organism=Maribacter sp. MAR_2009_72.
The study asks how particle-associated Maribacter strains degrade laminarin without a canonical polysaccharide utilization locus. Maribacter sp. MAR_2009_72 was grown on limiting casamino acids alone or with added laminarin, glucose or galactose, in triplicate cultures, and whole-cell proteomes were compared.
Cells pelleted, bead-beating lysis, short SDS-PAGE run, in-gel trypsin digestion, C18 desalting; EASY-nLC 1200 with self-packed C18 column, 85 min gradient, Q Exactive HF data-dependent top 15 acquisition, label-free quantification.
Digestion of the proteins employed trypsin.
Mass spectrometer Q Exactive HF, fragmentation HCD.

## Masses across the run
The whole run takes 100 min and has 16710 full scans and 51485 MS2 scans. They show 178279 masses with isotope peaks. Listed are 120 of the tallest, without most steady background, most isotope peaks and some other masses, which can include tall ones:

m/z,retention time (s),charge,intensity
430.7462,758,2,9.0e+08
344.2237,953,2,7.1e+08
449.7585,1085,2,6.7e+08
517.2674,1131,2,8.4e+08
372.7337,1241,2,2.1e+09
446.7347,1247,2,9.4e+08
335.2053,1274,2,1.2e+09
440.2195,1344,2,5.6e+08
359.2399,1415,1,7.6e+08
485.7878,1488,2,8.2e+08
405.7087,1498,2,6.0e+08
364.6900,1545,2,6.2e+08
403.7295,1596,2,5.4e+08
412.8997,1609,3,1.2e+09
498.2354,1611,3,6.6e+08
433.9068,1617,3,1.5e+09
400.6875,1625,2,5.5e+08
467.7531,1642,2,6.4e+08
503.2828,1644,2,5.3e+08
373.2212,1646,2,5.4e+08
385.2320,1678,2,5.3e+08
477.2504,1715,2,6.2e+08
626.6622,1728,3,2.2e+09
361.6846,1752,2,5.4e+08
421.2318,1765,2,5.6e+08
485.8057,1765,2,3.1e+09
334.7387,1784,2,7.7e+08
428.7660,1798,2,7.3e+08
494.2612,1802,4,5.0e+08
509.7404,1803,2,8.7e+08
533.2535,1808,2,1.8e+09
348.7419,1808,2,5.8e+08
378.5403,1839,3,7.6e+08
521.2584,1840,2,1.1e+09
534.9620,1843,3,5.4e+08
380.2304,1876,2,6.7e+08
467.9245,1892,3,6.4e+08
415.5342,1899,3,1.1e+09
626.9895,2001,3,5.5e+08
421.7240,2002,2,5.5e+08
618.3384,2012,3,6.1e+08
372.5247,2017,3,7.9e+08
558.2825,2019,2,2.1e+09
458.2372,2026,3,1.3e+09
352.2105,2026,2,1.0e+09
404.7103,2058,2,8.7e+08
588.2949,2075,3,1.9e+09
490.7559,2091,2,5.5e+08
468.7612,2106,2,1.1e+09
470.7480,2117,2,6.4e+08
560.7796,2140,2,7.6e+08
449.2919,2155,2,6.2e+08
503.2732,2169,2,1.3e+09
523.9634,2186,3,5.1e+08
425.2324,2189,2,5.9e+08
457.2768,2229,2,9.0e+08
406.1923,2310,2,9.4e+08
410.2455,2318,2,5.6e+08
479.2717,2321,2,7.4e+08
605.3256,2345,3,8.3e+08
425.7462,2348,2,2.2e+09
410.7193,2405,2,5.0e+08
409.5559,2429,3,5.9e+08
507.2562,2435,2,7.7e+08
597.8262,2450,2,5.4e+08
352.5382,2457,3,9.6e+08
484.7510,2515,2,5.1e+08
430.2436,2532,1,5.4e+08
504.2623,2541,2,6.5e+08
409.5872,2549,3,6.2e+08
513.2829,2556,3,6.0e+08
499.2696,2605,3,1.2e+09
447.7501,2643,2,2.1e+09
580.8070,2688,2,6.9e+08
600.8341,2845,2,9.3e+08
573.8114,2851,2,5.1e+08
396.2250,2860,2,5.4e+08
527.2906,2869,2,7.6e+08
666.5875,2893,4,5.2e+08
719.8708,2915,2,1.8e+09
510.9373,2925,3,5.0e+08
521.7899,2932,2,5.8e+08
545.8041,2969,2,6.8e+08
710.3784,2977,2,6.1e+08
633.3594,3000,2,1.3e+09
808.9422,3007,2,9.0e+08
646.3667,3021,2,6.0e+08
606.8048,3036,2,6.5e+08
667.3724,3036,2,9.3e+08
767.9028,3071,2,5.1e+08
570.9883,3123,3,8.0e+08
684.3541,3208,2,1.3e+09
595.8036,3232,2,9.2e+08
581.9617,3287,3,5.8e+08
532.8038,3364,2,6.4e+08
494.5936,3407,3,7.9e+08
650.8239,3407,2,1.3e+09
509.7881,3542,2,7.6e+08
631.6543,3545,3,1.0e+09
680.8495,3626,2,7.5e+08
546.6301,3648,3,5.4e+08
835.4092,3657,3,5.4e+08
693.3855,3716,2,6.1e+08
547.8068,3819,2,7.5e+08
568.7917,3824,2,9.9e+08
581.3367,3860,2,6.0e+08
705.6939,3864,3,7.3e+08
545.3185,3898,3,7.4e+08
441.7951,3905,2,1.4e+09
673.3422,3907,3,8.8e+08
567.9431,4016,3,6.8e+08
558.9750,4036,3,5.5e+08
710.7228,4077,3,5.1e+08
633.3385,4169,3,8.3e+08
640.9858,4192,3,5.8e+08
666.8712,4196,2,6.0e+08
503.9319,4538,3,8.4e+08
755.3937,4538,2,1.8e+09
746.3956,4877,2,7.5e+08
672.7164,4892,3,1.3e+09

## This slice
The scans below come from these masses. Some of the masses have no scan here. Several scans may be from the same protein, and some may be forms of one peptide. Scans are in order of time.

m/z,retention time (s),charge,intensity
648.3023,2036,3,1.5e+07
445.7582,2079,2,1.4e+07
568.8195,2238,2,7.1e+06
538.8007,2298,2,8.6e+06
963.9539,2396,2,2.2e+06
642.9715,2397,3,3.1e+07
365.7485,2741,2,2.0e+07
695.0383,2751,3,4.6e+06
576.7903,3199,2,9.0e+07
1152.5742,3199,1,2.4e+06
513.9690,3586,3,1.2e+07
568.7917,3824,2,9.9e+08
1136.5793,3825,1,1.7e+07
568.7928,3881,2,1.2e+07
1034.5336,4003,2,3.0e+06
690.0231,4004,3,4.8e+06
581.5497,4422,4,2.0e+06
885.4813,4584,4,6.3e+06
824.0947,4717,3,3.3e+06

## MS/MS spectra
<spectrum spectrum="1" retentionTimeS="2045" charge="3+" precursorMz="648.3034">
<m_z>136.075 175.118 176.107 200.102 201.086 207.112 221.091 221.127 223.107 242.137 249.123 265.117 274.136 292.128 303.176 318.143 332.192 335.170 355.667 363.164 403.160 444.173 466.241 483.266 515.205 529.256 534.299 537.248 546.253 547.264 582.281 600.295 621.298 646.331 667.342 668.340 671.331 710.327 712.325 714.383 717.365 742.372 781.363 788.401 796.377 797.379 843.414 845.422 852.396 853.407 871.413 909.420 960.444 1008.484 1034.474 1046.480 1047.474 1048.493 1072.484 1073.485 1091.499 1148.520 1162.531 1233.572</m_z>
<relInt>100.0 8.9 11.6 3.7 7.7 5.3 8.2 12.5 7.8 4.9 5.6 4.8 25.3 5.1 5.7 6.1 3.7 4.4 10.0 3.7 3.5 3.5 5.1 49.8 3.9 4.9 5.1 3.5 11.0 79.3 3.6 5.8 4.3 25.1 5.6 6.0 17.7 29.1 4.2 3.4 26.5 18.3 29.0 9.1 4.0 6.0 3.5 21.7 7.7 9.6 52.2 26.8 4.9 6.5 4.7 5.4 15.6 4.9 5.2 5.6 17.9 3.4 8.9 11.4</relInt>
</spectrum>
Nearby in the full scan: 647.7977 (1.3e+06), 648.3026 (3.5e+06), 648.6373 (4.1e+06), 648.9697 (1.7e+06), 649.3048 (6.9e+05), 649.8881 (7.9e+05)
Assignment: KVDGEAAAEYGAAYPM[+15.9949]GAR, high, 99%
Assigned peaks:
136.075 imm(Y)
175.118 y1
200.102 internal GAA
201.086 internal EA
221.091 internal YG
242.137 y5-CH4SO²⁺
274.136 y5²⁺
292.128 internal YGA
303.176 y3
355.667 y6²⁺
363.164 internal YGAA
483.266 y5-CH4SO
529.256 b5
537.248 b11-H2O²⁺
546.253 b11²⁺
547.264 y5
582.281 b6-H2O
600.295 b6
646.331 y6-CH4SO
671.331 b7
710.327 y6
717.365 y7-CH4SO
742.372 b8
781.363 y7
788.401 y8-CH4SO
843.414 a9
845.422 y9-CH4SO
852.396 y8
853.407 b9-H2O
871.413 b9
909.420 y9
1008.484 y10-CH4SO
1034.474 b10
1072.484 y10
1073.485 b11-H2O
1091.499 b11
1162.531 b12
1233.572 b13
Probable second peptide in the scan: FTSYETYANAK [z=2] - b2 249.123, y3 332.192, y6 667.342, y7 796.377, y9 1046.480

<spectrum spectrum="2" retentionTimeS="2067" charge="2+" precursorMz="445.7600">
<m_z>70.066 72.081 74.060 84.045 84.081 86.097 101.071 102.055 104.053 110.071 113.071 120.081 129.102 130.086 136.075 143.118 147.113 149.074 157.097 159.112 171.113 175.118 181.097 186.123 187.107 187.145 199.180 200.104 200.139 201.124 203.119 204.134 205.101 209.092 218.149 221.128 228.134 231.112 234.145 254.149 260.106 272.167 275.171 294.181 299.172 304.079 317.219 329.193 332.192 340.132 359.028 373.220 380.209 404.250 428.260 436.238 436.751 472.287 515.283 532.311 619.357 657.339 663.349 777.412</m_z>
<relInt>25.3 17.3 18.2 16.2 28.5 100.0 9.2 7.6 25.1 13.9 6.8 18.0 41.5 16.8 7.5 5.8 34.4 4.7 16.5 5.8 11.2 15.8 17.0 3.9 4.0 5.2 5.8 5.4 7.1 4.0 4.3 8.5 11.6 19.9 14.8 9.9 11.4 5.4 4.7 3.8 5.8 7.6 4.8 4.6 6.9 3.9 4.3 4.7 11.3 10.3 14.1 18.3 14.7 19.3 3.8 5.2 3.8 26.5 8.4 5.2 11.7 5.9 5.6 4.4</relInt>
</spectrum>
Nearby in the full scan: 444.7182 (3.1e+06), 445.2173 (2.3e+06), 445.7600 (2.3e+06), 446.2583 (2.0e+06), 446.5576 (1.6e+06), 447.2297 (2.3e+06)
Assignment: LGTFVTPR, high, 99%
Assigned peaks:
70.066 imm(P)
72.081 imm(V)
74.060 imm(T)
86.097 imm(L/I)
120.081 imm(F)
143.118 a2
171.113 b2
175.118 y1
228.134 y4-NH3²⁺
254.149 b3-H2O
272.167 y2
373.220 y3
380.209 y7-H2O²⁺
436.751 parent-H2O²⁺
472.287 y4
619.357 b6
777.412 y7

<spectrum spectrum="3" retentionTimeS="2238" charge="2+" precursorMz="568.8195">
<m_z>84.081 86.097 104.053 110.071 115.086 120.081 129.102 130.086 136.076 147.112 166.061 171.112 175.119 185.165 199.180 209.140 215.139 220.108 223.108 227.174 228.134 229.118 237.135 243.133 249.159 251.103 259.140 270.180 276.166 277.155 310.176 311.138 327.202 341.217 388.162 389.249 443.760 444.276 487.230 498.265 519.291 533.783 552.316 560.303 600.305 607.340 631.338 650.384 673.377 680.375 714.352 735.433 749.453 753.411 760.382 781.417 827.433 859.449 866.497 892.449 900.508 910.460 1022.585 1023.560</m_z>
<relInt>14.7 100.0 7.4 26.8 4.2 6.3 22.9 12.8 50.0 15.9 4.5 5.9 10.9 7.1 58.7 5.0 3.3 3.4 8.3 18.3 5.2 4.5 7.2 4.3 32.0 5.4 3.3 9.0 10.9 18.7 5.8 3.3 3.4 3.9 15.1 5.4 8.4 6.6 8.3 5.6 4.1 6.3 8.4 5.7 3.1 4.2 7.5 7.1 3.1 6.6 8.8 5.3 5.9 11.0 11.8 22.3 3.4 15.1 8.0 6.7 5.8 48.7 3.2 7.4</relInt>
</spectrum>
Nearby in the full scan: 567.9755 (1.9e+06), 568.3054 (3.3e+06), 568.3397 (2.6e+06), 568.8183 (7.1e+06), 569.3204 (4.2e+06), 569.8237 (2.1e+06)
Assignment: IIETQYITR, high, 99%
Assigned peaks:
86.097 imm(L/I)
136.076 imm(Y)
175.119 y1
199.180 a2
215.139 internal IT
227.174 b2
243.133 internal IE
249.159 internal YI-CO
259.140 y2-NH3
276.166 y2
277.155 internal YI
389.249 y3
552.316 y4
560.303 parent-NH3²⁺
680.375 y5
781.417 y6
892.449 y7-H2O
910.460 y7
1023.560 y8

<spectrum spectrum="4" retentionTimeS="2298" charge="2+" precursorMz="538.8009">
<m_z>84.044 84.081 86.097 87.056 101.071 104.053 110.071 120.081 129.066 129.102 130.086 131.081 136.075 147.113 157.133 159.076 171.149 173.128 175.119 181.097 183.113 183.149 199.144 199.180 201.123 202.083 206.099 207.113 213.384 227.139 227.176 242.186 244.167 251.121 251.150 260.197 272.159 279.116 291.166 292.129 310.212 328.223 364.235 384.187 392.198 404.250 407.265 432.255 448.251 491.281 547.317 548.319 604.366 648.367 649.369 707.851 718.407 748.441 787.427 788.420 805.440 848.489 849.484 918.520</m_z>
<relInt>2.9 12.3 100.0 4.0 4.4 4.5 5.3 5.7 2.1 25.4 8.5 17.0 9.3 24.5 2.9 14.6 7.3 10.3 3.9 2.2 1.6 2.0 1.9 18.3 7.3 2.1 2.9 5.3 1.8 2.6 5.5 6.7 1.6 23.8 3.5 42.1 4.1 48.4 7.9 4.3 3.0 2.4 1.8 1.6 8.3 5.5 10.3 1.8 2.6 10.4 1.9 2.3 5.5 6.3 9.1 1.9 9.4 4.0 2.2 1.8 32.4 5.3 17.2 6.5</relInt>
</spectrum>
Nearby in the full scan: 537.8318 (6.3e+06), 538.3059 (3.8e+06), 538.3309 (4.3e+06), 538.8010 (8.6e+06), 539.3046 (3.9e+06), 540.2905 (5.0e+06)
Assignment: SAISNLSLGSK, high, 99%
Assigned peaks:
84.081 imm(K-NH3)
86.097 imm(L/I)
87.056 imm(N)
129.102 y1-H2O
130.086 y1-NH3
131.081 a2
147.113 y1
159.076 b2
173.128 internal IS-CO
183.113 internal IS-H2O
201.123 internal IS
202.083 internal SN
244.167 a3
272.159 b3
291.166 y3
404.250 y4
491.281 y5
604.366 y6
718.407 y7
787.427 y8-H2O
788.420 y8-NH3
805.440 y8
918.520 y9

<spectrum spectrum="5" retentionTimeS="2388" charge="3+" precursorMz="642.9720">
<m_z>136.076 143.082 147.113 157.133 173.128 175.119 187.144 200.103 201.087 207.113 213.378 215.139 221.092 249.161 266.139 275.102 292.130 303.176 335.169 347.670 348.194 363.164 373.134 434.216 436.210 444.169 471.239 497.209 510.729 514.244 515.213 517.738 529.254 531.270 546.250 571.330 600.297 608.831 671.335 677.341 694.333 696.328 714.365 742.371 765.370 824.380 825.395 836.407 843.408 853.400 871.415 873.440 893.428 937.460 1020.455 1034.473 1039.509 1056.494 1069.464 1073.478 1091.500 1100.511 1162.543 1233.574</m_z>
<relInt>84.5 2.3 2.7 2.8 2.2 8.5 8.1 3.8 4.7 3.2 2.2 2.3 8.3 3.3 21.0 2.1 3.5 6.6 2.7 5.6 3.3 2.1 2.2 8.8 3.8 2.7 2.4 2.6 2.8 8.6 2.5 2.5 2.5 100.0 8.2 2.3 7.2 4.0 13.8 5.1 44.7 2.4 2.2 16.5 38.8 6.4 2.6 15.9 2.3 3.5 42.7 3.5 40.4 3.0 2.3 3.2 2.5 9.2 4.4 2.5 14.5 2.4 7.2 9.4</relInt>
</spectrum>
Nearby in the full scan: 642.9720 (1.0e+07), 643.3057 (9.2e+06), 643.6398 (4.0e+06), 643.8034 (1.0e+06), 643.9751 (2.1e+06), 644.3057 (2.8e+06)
Compared with scan 1, the neutral mass is about 15.99 Da lighter. The peaks in common include that scan's b9, b10, b11, b11²⁺, b12, b13, y1 and y3. Moved by the same mass, divided by the ion's charge: that scan's y5 to 531.270, y5²⁺ to 266.139, y6 to 694.333, y6²⁺ to 347.670, y7 to 765.370.
Assignment: KVDGEAAAEYGAAYPMGAR, high, 99%
Assigned peaks:
136.076 imm(Y)
143.082 internal AA
175.119 y1
200.103 internal GAA
201.087 internal EA
221.092 internal YG
266.139 y5²⁺
292.130 internal YGA
303.176 y3
347.670 y6²⁺
363.164 internal YGAA
373.134 internal DGEA
434.216 y4
436.210 b9²⁺
514.244 y5-NH3
517.738 b10²⁺
531.270 y5
546.250 b11²⁺
600.297 b6
671.335 b7
694.333 y6
742.371 b8
765.370 y7
836.407 y8
853.400 b9-H2O
871.415 b9
893.428 y9
1034.473 b10
1056.494 y10
1073.478 b11-H2O
1091.500 b11
1162.543 b12
1233.574 b13

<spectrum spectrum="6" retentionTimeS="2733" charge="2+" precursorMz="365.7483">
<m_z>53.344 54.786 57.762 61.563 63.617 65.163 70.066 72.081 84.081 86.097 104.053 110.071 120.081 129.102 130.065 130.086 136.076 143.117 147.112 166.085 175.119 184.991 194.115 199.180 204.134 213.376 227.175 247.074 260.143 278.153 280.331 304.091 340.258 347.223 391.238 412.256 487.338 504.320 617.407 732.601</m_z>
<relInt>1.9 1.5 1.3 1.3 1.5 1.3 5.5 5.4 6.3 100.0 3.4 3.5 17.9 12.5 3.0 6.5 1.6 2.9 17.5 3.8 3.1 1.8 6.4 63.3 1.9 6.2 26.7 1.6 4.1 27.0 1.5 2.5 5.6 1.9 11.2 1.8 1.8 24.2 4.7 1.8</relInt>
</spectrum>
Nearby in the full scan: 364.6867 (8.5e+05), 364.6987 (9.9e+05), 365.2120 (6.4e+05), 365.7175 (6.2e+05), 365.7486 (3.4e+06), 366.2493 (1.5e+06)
Assignment: ILKTAGK, very low, 30%
Assigned peaks:
84.081 imm(K-NH3)
86.097 imm(L/I)
129.102 y1-H2O
130.086 y1-NH3
147.112 y1
199.180 a2
204.134 y2
227.175 b2
504.320 y5
617.407 y6

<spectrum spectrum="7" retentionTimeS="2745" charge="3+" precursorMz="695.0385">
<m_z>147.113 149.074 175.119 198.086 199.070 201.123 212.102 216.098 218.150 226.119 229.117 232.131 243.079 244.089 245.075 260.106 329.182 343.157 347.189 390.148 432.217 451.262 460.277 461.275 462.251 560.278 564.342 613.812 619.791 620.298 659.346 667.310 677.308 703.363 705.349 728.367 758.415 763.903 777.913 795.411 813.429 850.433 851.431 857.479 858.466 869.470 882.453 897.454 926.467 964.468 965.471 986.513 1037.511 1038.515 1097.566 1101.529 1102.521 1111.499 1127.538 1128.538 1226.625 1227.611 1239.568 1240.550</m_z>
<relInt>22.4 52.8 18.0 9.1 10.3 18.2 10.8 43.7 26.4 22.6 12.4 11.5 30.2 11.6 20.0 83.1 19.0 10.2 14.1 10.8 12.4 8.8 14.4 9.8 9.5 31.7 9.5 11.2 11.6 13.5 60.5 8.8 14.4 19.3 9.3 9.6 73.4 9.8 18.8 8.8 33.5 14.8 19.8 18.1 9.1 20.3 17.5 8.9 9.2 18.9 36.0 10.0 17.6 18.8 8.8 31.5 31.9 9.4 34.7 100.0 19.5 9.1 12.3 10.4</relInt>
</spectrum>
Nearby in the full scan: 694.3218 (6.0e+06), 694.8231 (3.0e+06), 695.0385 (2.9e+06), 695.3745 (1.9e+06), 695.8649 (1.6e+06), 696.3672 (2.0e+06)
Assignment: ISLKPSNELDEVVVQQER, high, 99%
Assigned peaks:
175.119 y1
201.123 b2
432.217 y3
560.278 y4
613.812 b11²⁺
659.346 y5
758.415 y6
857.479 y7
869.470 b8
986.513 y8
1226.625 b11
Probable second peptide in the scan: MQYNFNEIEAK [z=2] - y1 147.113, y2 218.150, b2 260.106, y3 347.189, y4 460.277, y6 703.363, y7 850.433, y8 964.468, y9 1127.538

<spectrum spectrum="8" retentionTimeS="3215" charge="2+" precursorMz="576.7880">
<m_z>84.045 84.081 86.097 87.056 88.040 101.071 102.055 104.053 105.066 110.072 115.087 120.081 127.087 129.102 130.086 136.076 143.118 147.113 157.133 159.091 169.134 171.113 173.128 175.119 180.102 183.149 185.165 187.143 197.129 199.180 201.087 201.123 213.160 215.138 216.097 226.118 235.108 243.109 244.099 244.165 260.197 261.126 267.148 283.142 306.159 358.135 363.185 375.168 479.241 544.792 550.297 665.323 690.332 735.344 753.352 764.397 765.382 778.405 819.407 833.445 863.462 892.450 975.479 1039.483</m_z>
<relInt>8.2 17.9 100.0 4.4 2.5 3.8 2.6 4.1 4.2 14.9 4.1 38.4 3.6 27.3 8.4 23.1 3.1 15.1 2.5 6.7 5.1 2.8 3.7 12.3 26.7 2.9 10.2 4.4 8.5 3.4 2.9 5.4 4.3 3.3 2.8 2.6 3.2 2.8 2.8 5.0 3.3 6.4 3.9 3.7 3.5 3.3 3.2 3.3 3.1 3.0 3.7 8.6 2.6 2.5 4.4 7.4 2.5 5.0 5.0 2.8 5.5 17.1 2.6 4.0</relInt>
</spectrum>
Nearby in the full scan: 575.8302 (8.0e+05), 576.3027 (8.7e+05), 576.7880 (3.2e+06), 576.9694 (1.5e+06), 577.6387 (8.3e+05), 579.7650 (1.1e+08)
Assignment: IM[+15.9949]NLDRFDI, high, 99%
Assigned peaks:
86.097 imm(L/I)
87.056 imm(N)
88.040 imm(D)
104.053 imm(M)
120.081 imm(F)
197.129 b2-CH4SO
261.126 b2
375.168 b3
544.792 parent-CH4SO²⁺
550.297 y4
665.323 y5
778.405 y6
892.450 y7
1039.483 y8

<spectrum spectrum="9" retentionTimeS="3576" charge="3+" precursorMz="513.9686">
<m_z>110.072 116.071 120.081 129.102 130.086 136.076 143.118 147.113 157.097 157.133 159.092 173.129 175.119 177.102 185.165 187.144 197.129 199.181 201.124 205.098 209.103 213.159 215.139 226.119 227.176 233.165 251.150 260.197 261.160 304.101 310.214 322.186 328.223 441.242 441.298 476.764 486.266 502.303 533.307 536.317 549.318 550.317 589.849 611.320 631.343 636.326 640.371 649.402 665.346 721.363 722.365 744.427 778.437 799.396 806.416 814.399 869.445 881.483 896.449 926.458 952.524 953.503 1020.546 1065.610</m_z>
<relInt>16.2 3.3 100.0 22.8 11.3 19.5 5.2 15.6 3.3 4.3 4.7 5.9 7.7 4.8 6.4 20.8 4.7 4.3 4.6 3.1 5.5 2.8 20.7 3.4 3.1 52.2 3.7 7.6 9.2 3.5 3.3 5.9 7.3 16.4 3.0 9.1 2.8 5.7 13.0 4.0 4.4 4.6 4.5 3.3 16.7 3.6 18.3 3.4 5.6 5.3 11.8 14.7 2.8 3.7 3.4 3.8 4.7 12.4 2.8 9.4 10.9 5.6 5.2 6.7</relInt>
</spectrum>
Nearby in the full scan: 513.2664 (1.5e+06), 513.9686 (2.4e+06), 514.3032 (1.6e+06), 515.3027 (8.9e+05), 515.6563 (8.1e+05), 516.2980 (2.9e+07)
Assignment: FITLLAHLEGGQIK, high, 99%
Assigned peaks:
110.072 imm(H)
120.081 imm(F)
129.102 y1-H2O
130.086 y1-NH3
147.113 y1
187.144 internal IT-CO
197.129 internal IT-H2O
199.181 internal LL-CO
209.103 internal AH
215.139 internal IT
227.176 internal LL
233.165 a2
251.150 internal HL
260.197 y2
261.160 b2
310.214 internal ITL-H2O
322.186 internal LAH
328.223 internal ITL
441.242 y8²⁺
476.764 y9²⁺
502.303 y5
533.307 y10²⁺
589.849 y11²⁺
631.343 y6
640.371 y12²⁺
744.427 y7
881.483 y8
952.524 y9
1065.610 y10

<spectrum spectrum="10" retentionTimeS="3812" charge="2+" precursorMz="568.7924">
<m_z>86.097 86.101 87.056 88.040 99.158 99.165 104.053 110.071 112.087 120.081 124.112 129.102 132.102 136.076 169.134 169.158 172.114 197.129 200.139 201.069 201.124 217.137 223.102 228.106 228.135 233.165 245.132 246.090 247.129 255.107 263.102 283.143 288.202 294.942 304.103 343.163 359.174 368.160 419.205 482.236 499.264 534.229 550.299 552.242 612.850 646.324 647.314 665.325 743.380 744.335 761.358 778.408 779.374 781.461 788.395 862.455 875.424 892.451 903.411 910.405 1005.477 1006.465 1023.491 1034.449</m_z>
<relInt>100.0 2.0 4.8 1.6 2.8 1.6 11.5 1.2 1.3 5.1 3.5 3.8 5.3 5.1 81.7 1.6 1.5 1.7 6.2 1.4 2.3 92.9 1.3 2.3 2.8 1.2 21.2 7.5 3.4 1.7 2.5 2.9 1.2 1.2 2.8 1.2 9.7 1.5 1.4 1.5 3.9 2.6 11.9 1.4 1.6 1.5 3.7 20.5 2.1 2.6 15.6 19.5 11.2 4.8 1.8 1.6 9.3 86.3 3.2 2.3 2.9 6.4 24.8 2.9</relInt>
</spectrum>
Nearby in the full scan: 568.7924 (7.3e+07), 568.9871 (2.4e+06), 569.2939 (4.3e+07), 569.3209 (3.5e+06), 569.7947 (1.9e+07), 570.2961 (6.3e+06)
Compared with scan 8, the neutral mass is about 15.99 Da lighter. The peaks in common include scan 8's y4, y5, y6 and y7. Shifted by that mass: that scan's b2 to 245.132, b3 to 359.174, y8 to 1023.491.
Assignment: IMNLDRFDI, high, 99%
Assigned peaks:
86.097 imm(L/I)
87.056 imm(N)
88.040 imm(D)
104.053 imm(M)
112.087 imm(R-NH3)
120.081 imm(F)
132.102 y1
200.139 internal NL-CO
217.137 a2
228.135 internal NL
245.132 b2
246.090 internal MN
247.129 y2
263.102 internal FD
343.163 internal NLD
359.174 b3
419.205 internal DRF
499.264 internal NLDR
534.229 internal DRFD
550.299 y4
647.314 y5-H2O
665.325 y5
743.380 b6
778.408 y6
875.424 y7-NH3
892.451 y7
1005.477 b8
1006.465 y8-NH3
1023.491 y8

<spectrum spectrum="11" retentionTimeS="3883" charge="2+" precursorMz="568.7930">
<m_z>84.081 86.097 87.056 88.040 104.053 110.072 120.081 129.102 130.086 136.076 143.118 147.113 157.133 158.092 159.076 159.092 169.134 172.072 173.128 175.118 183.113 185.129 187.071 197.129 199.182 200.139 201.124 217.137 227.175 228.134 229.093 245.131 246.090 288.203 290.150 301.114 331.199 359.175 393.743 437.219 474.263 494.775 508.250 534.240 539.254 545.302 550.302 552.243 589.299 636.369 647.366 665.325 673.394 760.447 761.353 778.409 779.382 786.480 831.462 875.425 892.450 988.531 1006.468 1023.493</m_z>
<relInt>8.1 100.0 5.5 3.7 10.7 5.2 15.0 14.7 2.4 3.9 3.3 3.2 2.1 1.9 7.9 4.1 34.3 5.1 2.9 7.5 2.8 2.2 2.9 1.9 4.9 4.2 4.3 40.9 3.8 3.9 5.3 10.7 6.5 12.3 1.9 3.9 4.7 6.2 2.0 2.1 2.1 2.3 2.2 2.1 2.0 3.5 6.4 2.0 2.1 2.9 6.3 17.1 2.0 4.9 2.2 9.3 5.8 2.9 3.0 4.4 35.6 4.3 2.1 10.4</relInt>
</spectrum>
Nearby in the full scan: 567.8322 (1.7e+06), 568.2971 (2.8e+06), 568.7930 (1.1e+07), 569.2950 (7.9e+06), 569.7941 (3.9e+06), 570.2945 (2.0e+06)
The same precursor as scan 10. The peaks in common include that scan's b2, b3, y4, y5, y6, y7 and y8.
Assignment: IMNLDRFDI, high, 99%
Assigned peaks:
86.097 imm(L/I)
87.056 imm(N)
88.040 imm(D)
104.053 imm(M)
120.081 imm(F)
200.139 internal NL-CO
217.137 a2
228.134 internal NL
245.131 b2
246.090 internal MN
359.175 b3
437.219 b7-NH3²⁺
550.302 y4
665.325 y5
778.409 y6
875.425 y7-NH3
892.450 y7
1006.468 y8-NH3
1023.493 y8

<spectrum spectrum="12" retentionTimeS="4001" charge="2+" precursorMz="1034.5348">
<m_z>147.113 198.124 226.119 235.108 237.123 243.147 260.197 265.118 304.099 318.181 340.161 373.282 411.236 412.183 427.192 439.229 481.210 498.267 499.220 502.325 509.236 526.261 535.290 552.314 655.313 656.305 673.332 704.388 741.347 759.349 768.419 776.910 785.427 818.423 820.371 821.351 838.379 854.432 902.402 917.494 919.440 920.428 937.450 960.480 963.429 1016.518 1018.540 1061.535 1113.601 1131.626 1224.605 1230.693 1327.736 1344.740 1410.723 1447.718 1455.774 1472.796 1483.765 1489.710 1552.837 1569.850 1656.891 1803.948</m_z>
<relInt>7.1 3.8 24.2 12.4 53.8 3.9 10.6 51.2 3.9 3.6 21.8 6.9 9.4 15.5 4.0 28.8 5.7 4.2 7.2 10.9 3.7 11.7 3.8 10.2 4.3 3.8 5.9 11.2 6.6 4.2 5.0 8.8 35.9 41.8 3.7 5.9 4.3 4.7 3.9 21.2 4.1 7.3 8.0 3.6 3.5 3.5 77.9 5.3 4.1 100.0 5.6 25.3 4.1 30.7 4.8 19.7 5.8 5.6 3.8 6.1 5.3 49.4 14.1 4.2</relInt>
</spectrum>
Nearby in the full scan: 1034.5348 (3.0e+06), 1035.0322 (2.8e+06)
Assignment: TYFSPQNVITVNSDELLK, high, 99%
Assigned peaks:
147.113 y1
198.124 internal PQ-CO
226.119 internal PQ
235.108 internal FS
237.123 a2
260.197 y2
265.118 b2
340.161 internal PQN
373.282 y3
412.183 b3
427.192 internal SPQN
439.229 internal PQNV
481.210 b4-H2O
499.220 b4
502.325 y4
552.314 internal PQNVI
704.388 y6
776.910 y14-NH3²⁺
785.427 y14²⁺
818.423 y7
820.371 b7-H2O
821.351 b7-NH3
838.379 b7
917.494 y8
919.440 b8-H2O
937.450 b8
1018.540 y9
1131.626 y10
1230.693 y11
1344.740 y12
1455.774 y13-NH3
1472.796 y13
1552.837 y14-NH3
1569.850 y14
1656.891 y15
1803.948 y16

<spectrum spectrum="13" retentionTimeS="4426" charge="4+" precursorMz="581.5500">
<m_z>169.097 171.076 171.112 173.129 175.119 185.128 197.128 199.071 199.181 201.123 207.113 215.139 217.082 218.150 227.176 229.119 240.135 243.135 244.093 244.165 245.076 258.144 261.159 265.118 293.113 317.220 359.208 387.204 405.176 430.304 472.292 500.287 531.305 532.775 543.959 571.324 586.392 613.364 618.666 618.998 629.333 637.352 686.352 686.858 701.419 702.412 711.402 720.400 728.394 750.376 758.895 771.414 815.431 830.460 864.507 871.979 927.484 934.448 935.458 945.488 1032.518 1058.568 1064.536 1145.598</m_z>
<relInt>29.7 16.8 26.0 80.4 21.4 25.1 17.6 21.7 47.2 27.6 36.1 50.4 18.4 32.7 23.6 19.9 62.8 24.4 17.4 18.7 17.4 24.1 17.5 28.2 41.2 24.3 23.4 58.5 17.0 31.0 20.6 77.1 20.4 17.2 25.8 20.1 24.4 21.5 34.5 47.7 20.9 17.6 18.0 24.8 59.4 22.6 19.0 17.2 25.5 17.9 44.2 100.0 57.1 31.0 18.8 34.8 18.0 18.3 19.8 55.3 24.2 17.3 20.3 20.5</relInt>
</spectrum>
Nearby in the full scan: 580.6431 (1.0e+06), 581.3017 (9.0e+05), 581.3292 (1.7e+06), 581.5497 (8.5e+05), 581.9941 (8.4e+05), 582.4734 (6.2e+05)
Assignment: ESAYEILNEKIDEAEKLAEK via the M+1 peak, fairly high, 90%
Assigned peaks:
199.071 b2-H2O
217.082 b2
258.144 y2-H2O
359.208 y6²⁺
543.959 y14³⁺
637.352 y11²⁺
750.376 y13-NH3²⁺
758.895 y13²⁺
815.431 y14²⁺
871.979 y15²⁺
1032.518 y9
1145.598 y10

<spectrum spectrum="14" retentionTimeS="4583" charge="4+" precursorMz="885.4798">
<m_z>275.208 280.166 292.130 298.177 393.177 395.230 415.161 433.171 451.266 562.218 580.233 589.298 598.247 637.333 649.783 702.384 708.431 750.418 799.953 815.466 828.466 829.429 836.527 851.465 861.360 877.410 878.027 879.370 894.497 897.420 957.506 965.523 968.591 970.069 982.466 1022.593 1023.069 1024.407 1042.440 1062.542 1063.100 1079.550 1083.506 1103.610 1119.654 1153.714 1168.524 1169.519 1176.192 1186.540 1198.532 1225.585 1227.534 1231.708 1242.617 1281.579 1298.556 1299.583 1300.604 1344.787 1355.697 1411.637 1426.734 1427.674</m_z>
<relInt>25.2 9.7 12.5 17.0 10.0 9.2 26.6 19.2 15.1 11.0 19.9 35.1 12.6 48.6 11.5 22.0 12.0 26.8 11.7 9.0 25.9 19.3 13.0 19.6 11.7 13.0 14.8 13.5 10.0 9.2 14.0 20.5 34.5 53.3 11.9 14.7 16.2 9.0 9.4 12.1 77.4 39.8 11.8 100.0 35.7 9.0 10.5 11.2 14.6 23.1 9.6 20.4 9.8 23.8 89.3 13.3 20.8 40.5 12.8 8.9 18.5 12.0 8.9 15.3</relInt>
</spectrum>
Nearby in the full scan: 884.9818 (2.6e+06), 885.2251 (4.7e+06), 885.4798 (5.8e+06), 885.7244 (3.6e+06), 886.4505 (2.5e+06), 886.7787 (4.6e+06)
Assignment: EGYTFPVTYQIIGEPSPISLLKPPGSYVIDKK via the M+2 peak, fairly high, 90%
Assigned peaks:
275.208 y2
280.166 internal PVT-H2O
298.177 internal PVT
393.177 internal TYQ
395.230 internal PSPI
433.171 b4-H2O
580.233 b5-H2O
589.298 internal PVTYQ
598.247 b5
702.384 internal PVTYQI
877.410 b8-H2O
878.027 y16²⁺
970.069 y18²⁺
1063.100 y20²⁺
1103.610 y10
1119.654 y21²⁺
1168.524 b10-H2O
1169.519 b10-NH3
1176.192 y22²⁺
1186.540 b10
1231.708 y11
1344.787 y12

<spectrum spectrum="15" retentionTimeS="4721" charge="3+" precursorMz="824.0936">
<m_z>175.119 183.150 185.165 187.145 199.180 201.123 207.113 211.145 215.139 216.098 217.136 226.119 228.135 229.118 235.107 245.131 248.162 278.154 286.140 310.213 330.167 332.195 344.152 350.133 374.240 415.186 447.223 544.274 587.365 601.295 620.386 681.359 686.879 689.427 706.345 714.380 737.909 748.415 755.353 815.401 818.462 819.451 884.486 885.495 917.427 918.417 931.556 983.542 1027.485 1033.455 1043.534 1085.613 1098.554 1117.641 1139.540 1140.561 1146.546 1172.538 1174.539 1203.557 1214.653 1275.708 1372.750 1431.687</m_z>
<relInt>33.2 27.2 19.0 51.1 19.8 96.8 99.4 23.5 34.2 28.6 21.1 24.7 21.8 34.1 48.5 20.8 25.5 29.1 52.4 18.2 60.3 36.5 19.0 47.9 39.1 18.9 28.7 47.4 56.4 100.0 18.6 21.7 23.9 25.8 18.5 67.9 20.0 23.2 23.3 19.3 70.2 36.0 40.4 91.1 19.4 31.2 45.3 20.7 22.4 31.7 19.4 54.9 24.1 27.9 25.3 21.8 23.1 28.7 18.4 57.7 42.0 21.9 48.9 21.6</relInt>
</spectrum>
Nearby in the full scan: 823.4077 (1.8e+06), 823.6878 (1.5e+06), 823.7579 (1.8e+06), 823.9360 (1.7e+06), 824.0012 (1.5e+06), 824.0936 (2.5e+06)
Assignment: GASQAYGLTFTPGTWIESIQITK via the M+1 peak, fairly high, 90%
Assigned peaks:
216.098 b3
248.162 y2
344.152 b4
415.186 b5
686.879 y12²⁺
689.427 y6
818.462 y7
931.556 y8
1117.641 y9
1275.708 y11
1372.750 y12

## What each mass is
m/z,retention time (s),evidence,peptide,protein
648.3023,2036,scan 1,KVDGEAAAEYGAAYPM[+15.9949]GAR,-
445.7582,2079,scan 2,LGTFVTPR,"Outer membrane receptor proteins, mostly Fe transport (A0A1H4JYL7)"
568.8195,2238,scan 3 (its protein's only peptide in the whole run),IIETQYITR,Tetratricopeptide repeat-containing protein (A0ABY0UA84) (rests on one peptide)
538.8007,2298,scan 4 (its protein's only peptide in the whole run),SAISNLSLGSK,Ribulokinase (A0A223V2I4) (rests on one peptide)
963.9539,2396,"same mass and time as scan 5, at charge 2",KVDGEAAAEYGAAYPMGAR,-
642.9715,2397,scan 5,KVDGEAAAEYGAAYPMGAR,-
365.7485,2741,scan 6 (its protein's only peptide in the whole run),ILKTAGK (only a guess),"Translocation and assembly module TamB C-terminal domain-containing protein (A0A223V2Y8), if the peptide is right (rests on one peptide)"
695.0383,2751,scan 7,ISLKPSNELDEVVVQQER,"Outer membrane receptor proteins, mostly Fe transport (A0A1H4JYL7)"
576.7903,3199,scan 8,IM[+15.9949]NLDRFDI,-
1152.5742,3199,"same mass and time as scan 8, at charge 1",IM[+15.9949]NLDRFDI,-
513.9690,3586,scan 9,FITLLAHLEGGQIK,-
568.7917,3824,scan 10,IMNLDRFDI,-
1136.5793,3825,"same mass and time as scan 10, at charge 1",IMNLDRFDI,-
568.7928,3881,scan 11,IMNLDRFDI,-
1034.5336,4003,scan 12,TYFSPQNVITVNSDELLK,"Outer membrane receptor proteins, mostly Fe transport (A0A1H4JYL7)"
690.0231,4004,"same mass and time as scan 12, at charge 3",TYFSPQNVITVNSDELLK,"Outer membrane receptor proteins, mostly Fe transport (A0A1H4JYL7)"
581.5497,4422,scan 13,ESAYEILNEKIDEAEKLAEK via the M+1 peak,-
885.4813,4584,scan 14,EGYTFPVTYQIIGEPSPISLLKPPGSYVIDKK via the M+2 peak,-
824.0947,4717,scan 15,GASQAYGLTFTPGTWIESIQITK via the M+1 peak,"Outer membrane receptor proteins, mostly Fe transport (A0A1H4JYL7)"

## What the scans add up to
- Scans 2, 7, 12 and 15: 4 peptides of Outer membrane receptor proteins, mostly Fe transport (SAMN05192540_0636, A0A1H4JYL7, Maribacter dokdonensis). These scans cover residues 95-112, 118-135, 187-209 and 484-491 of its 763 residues.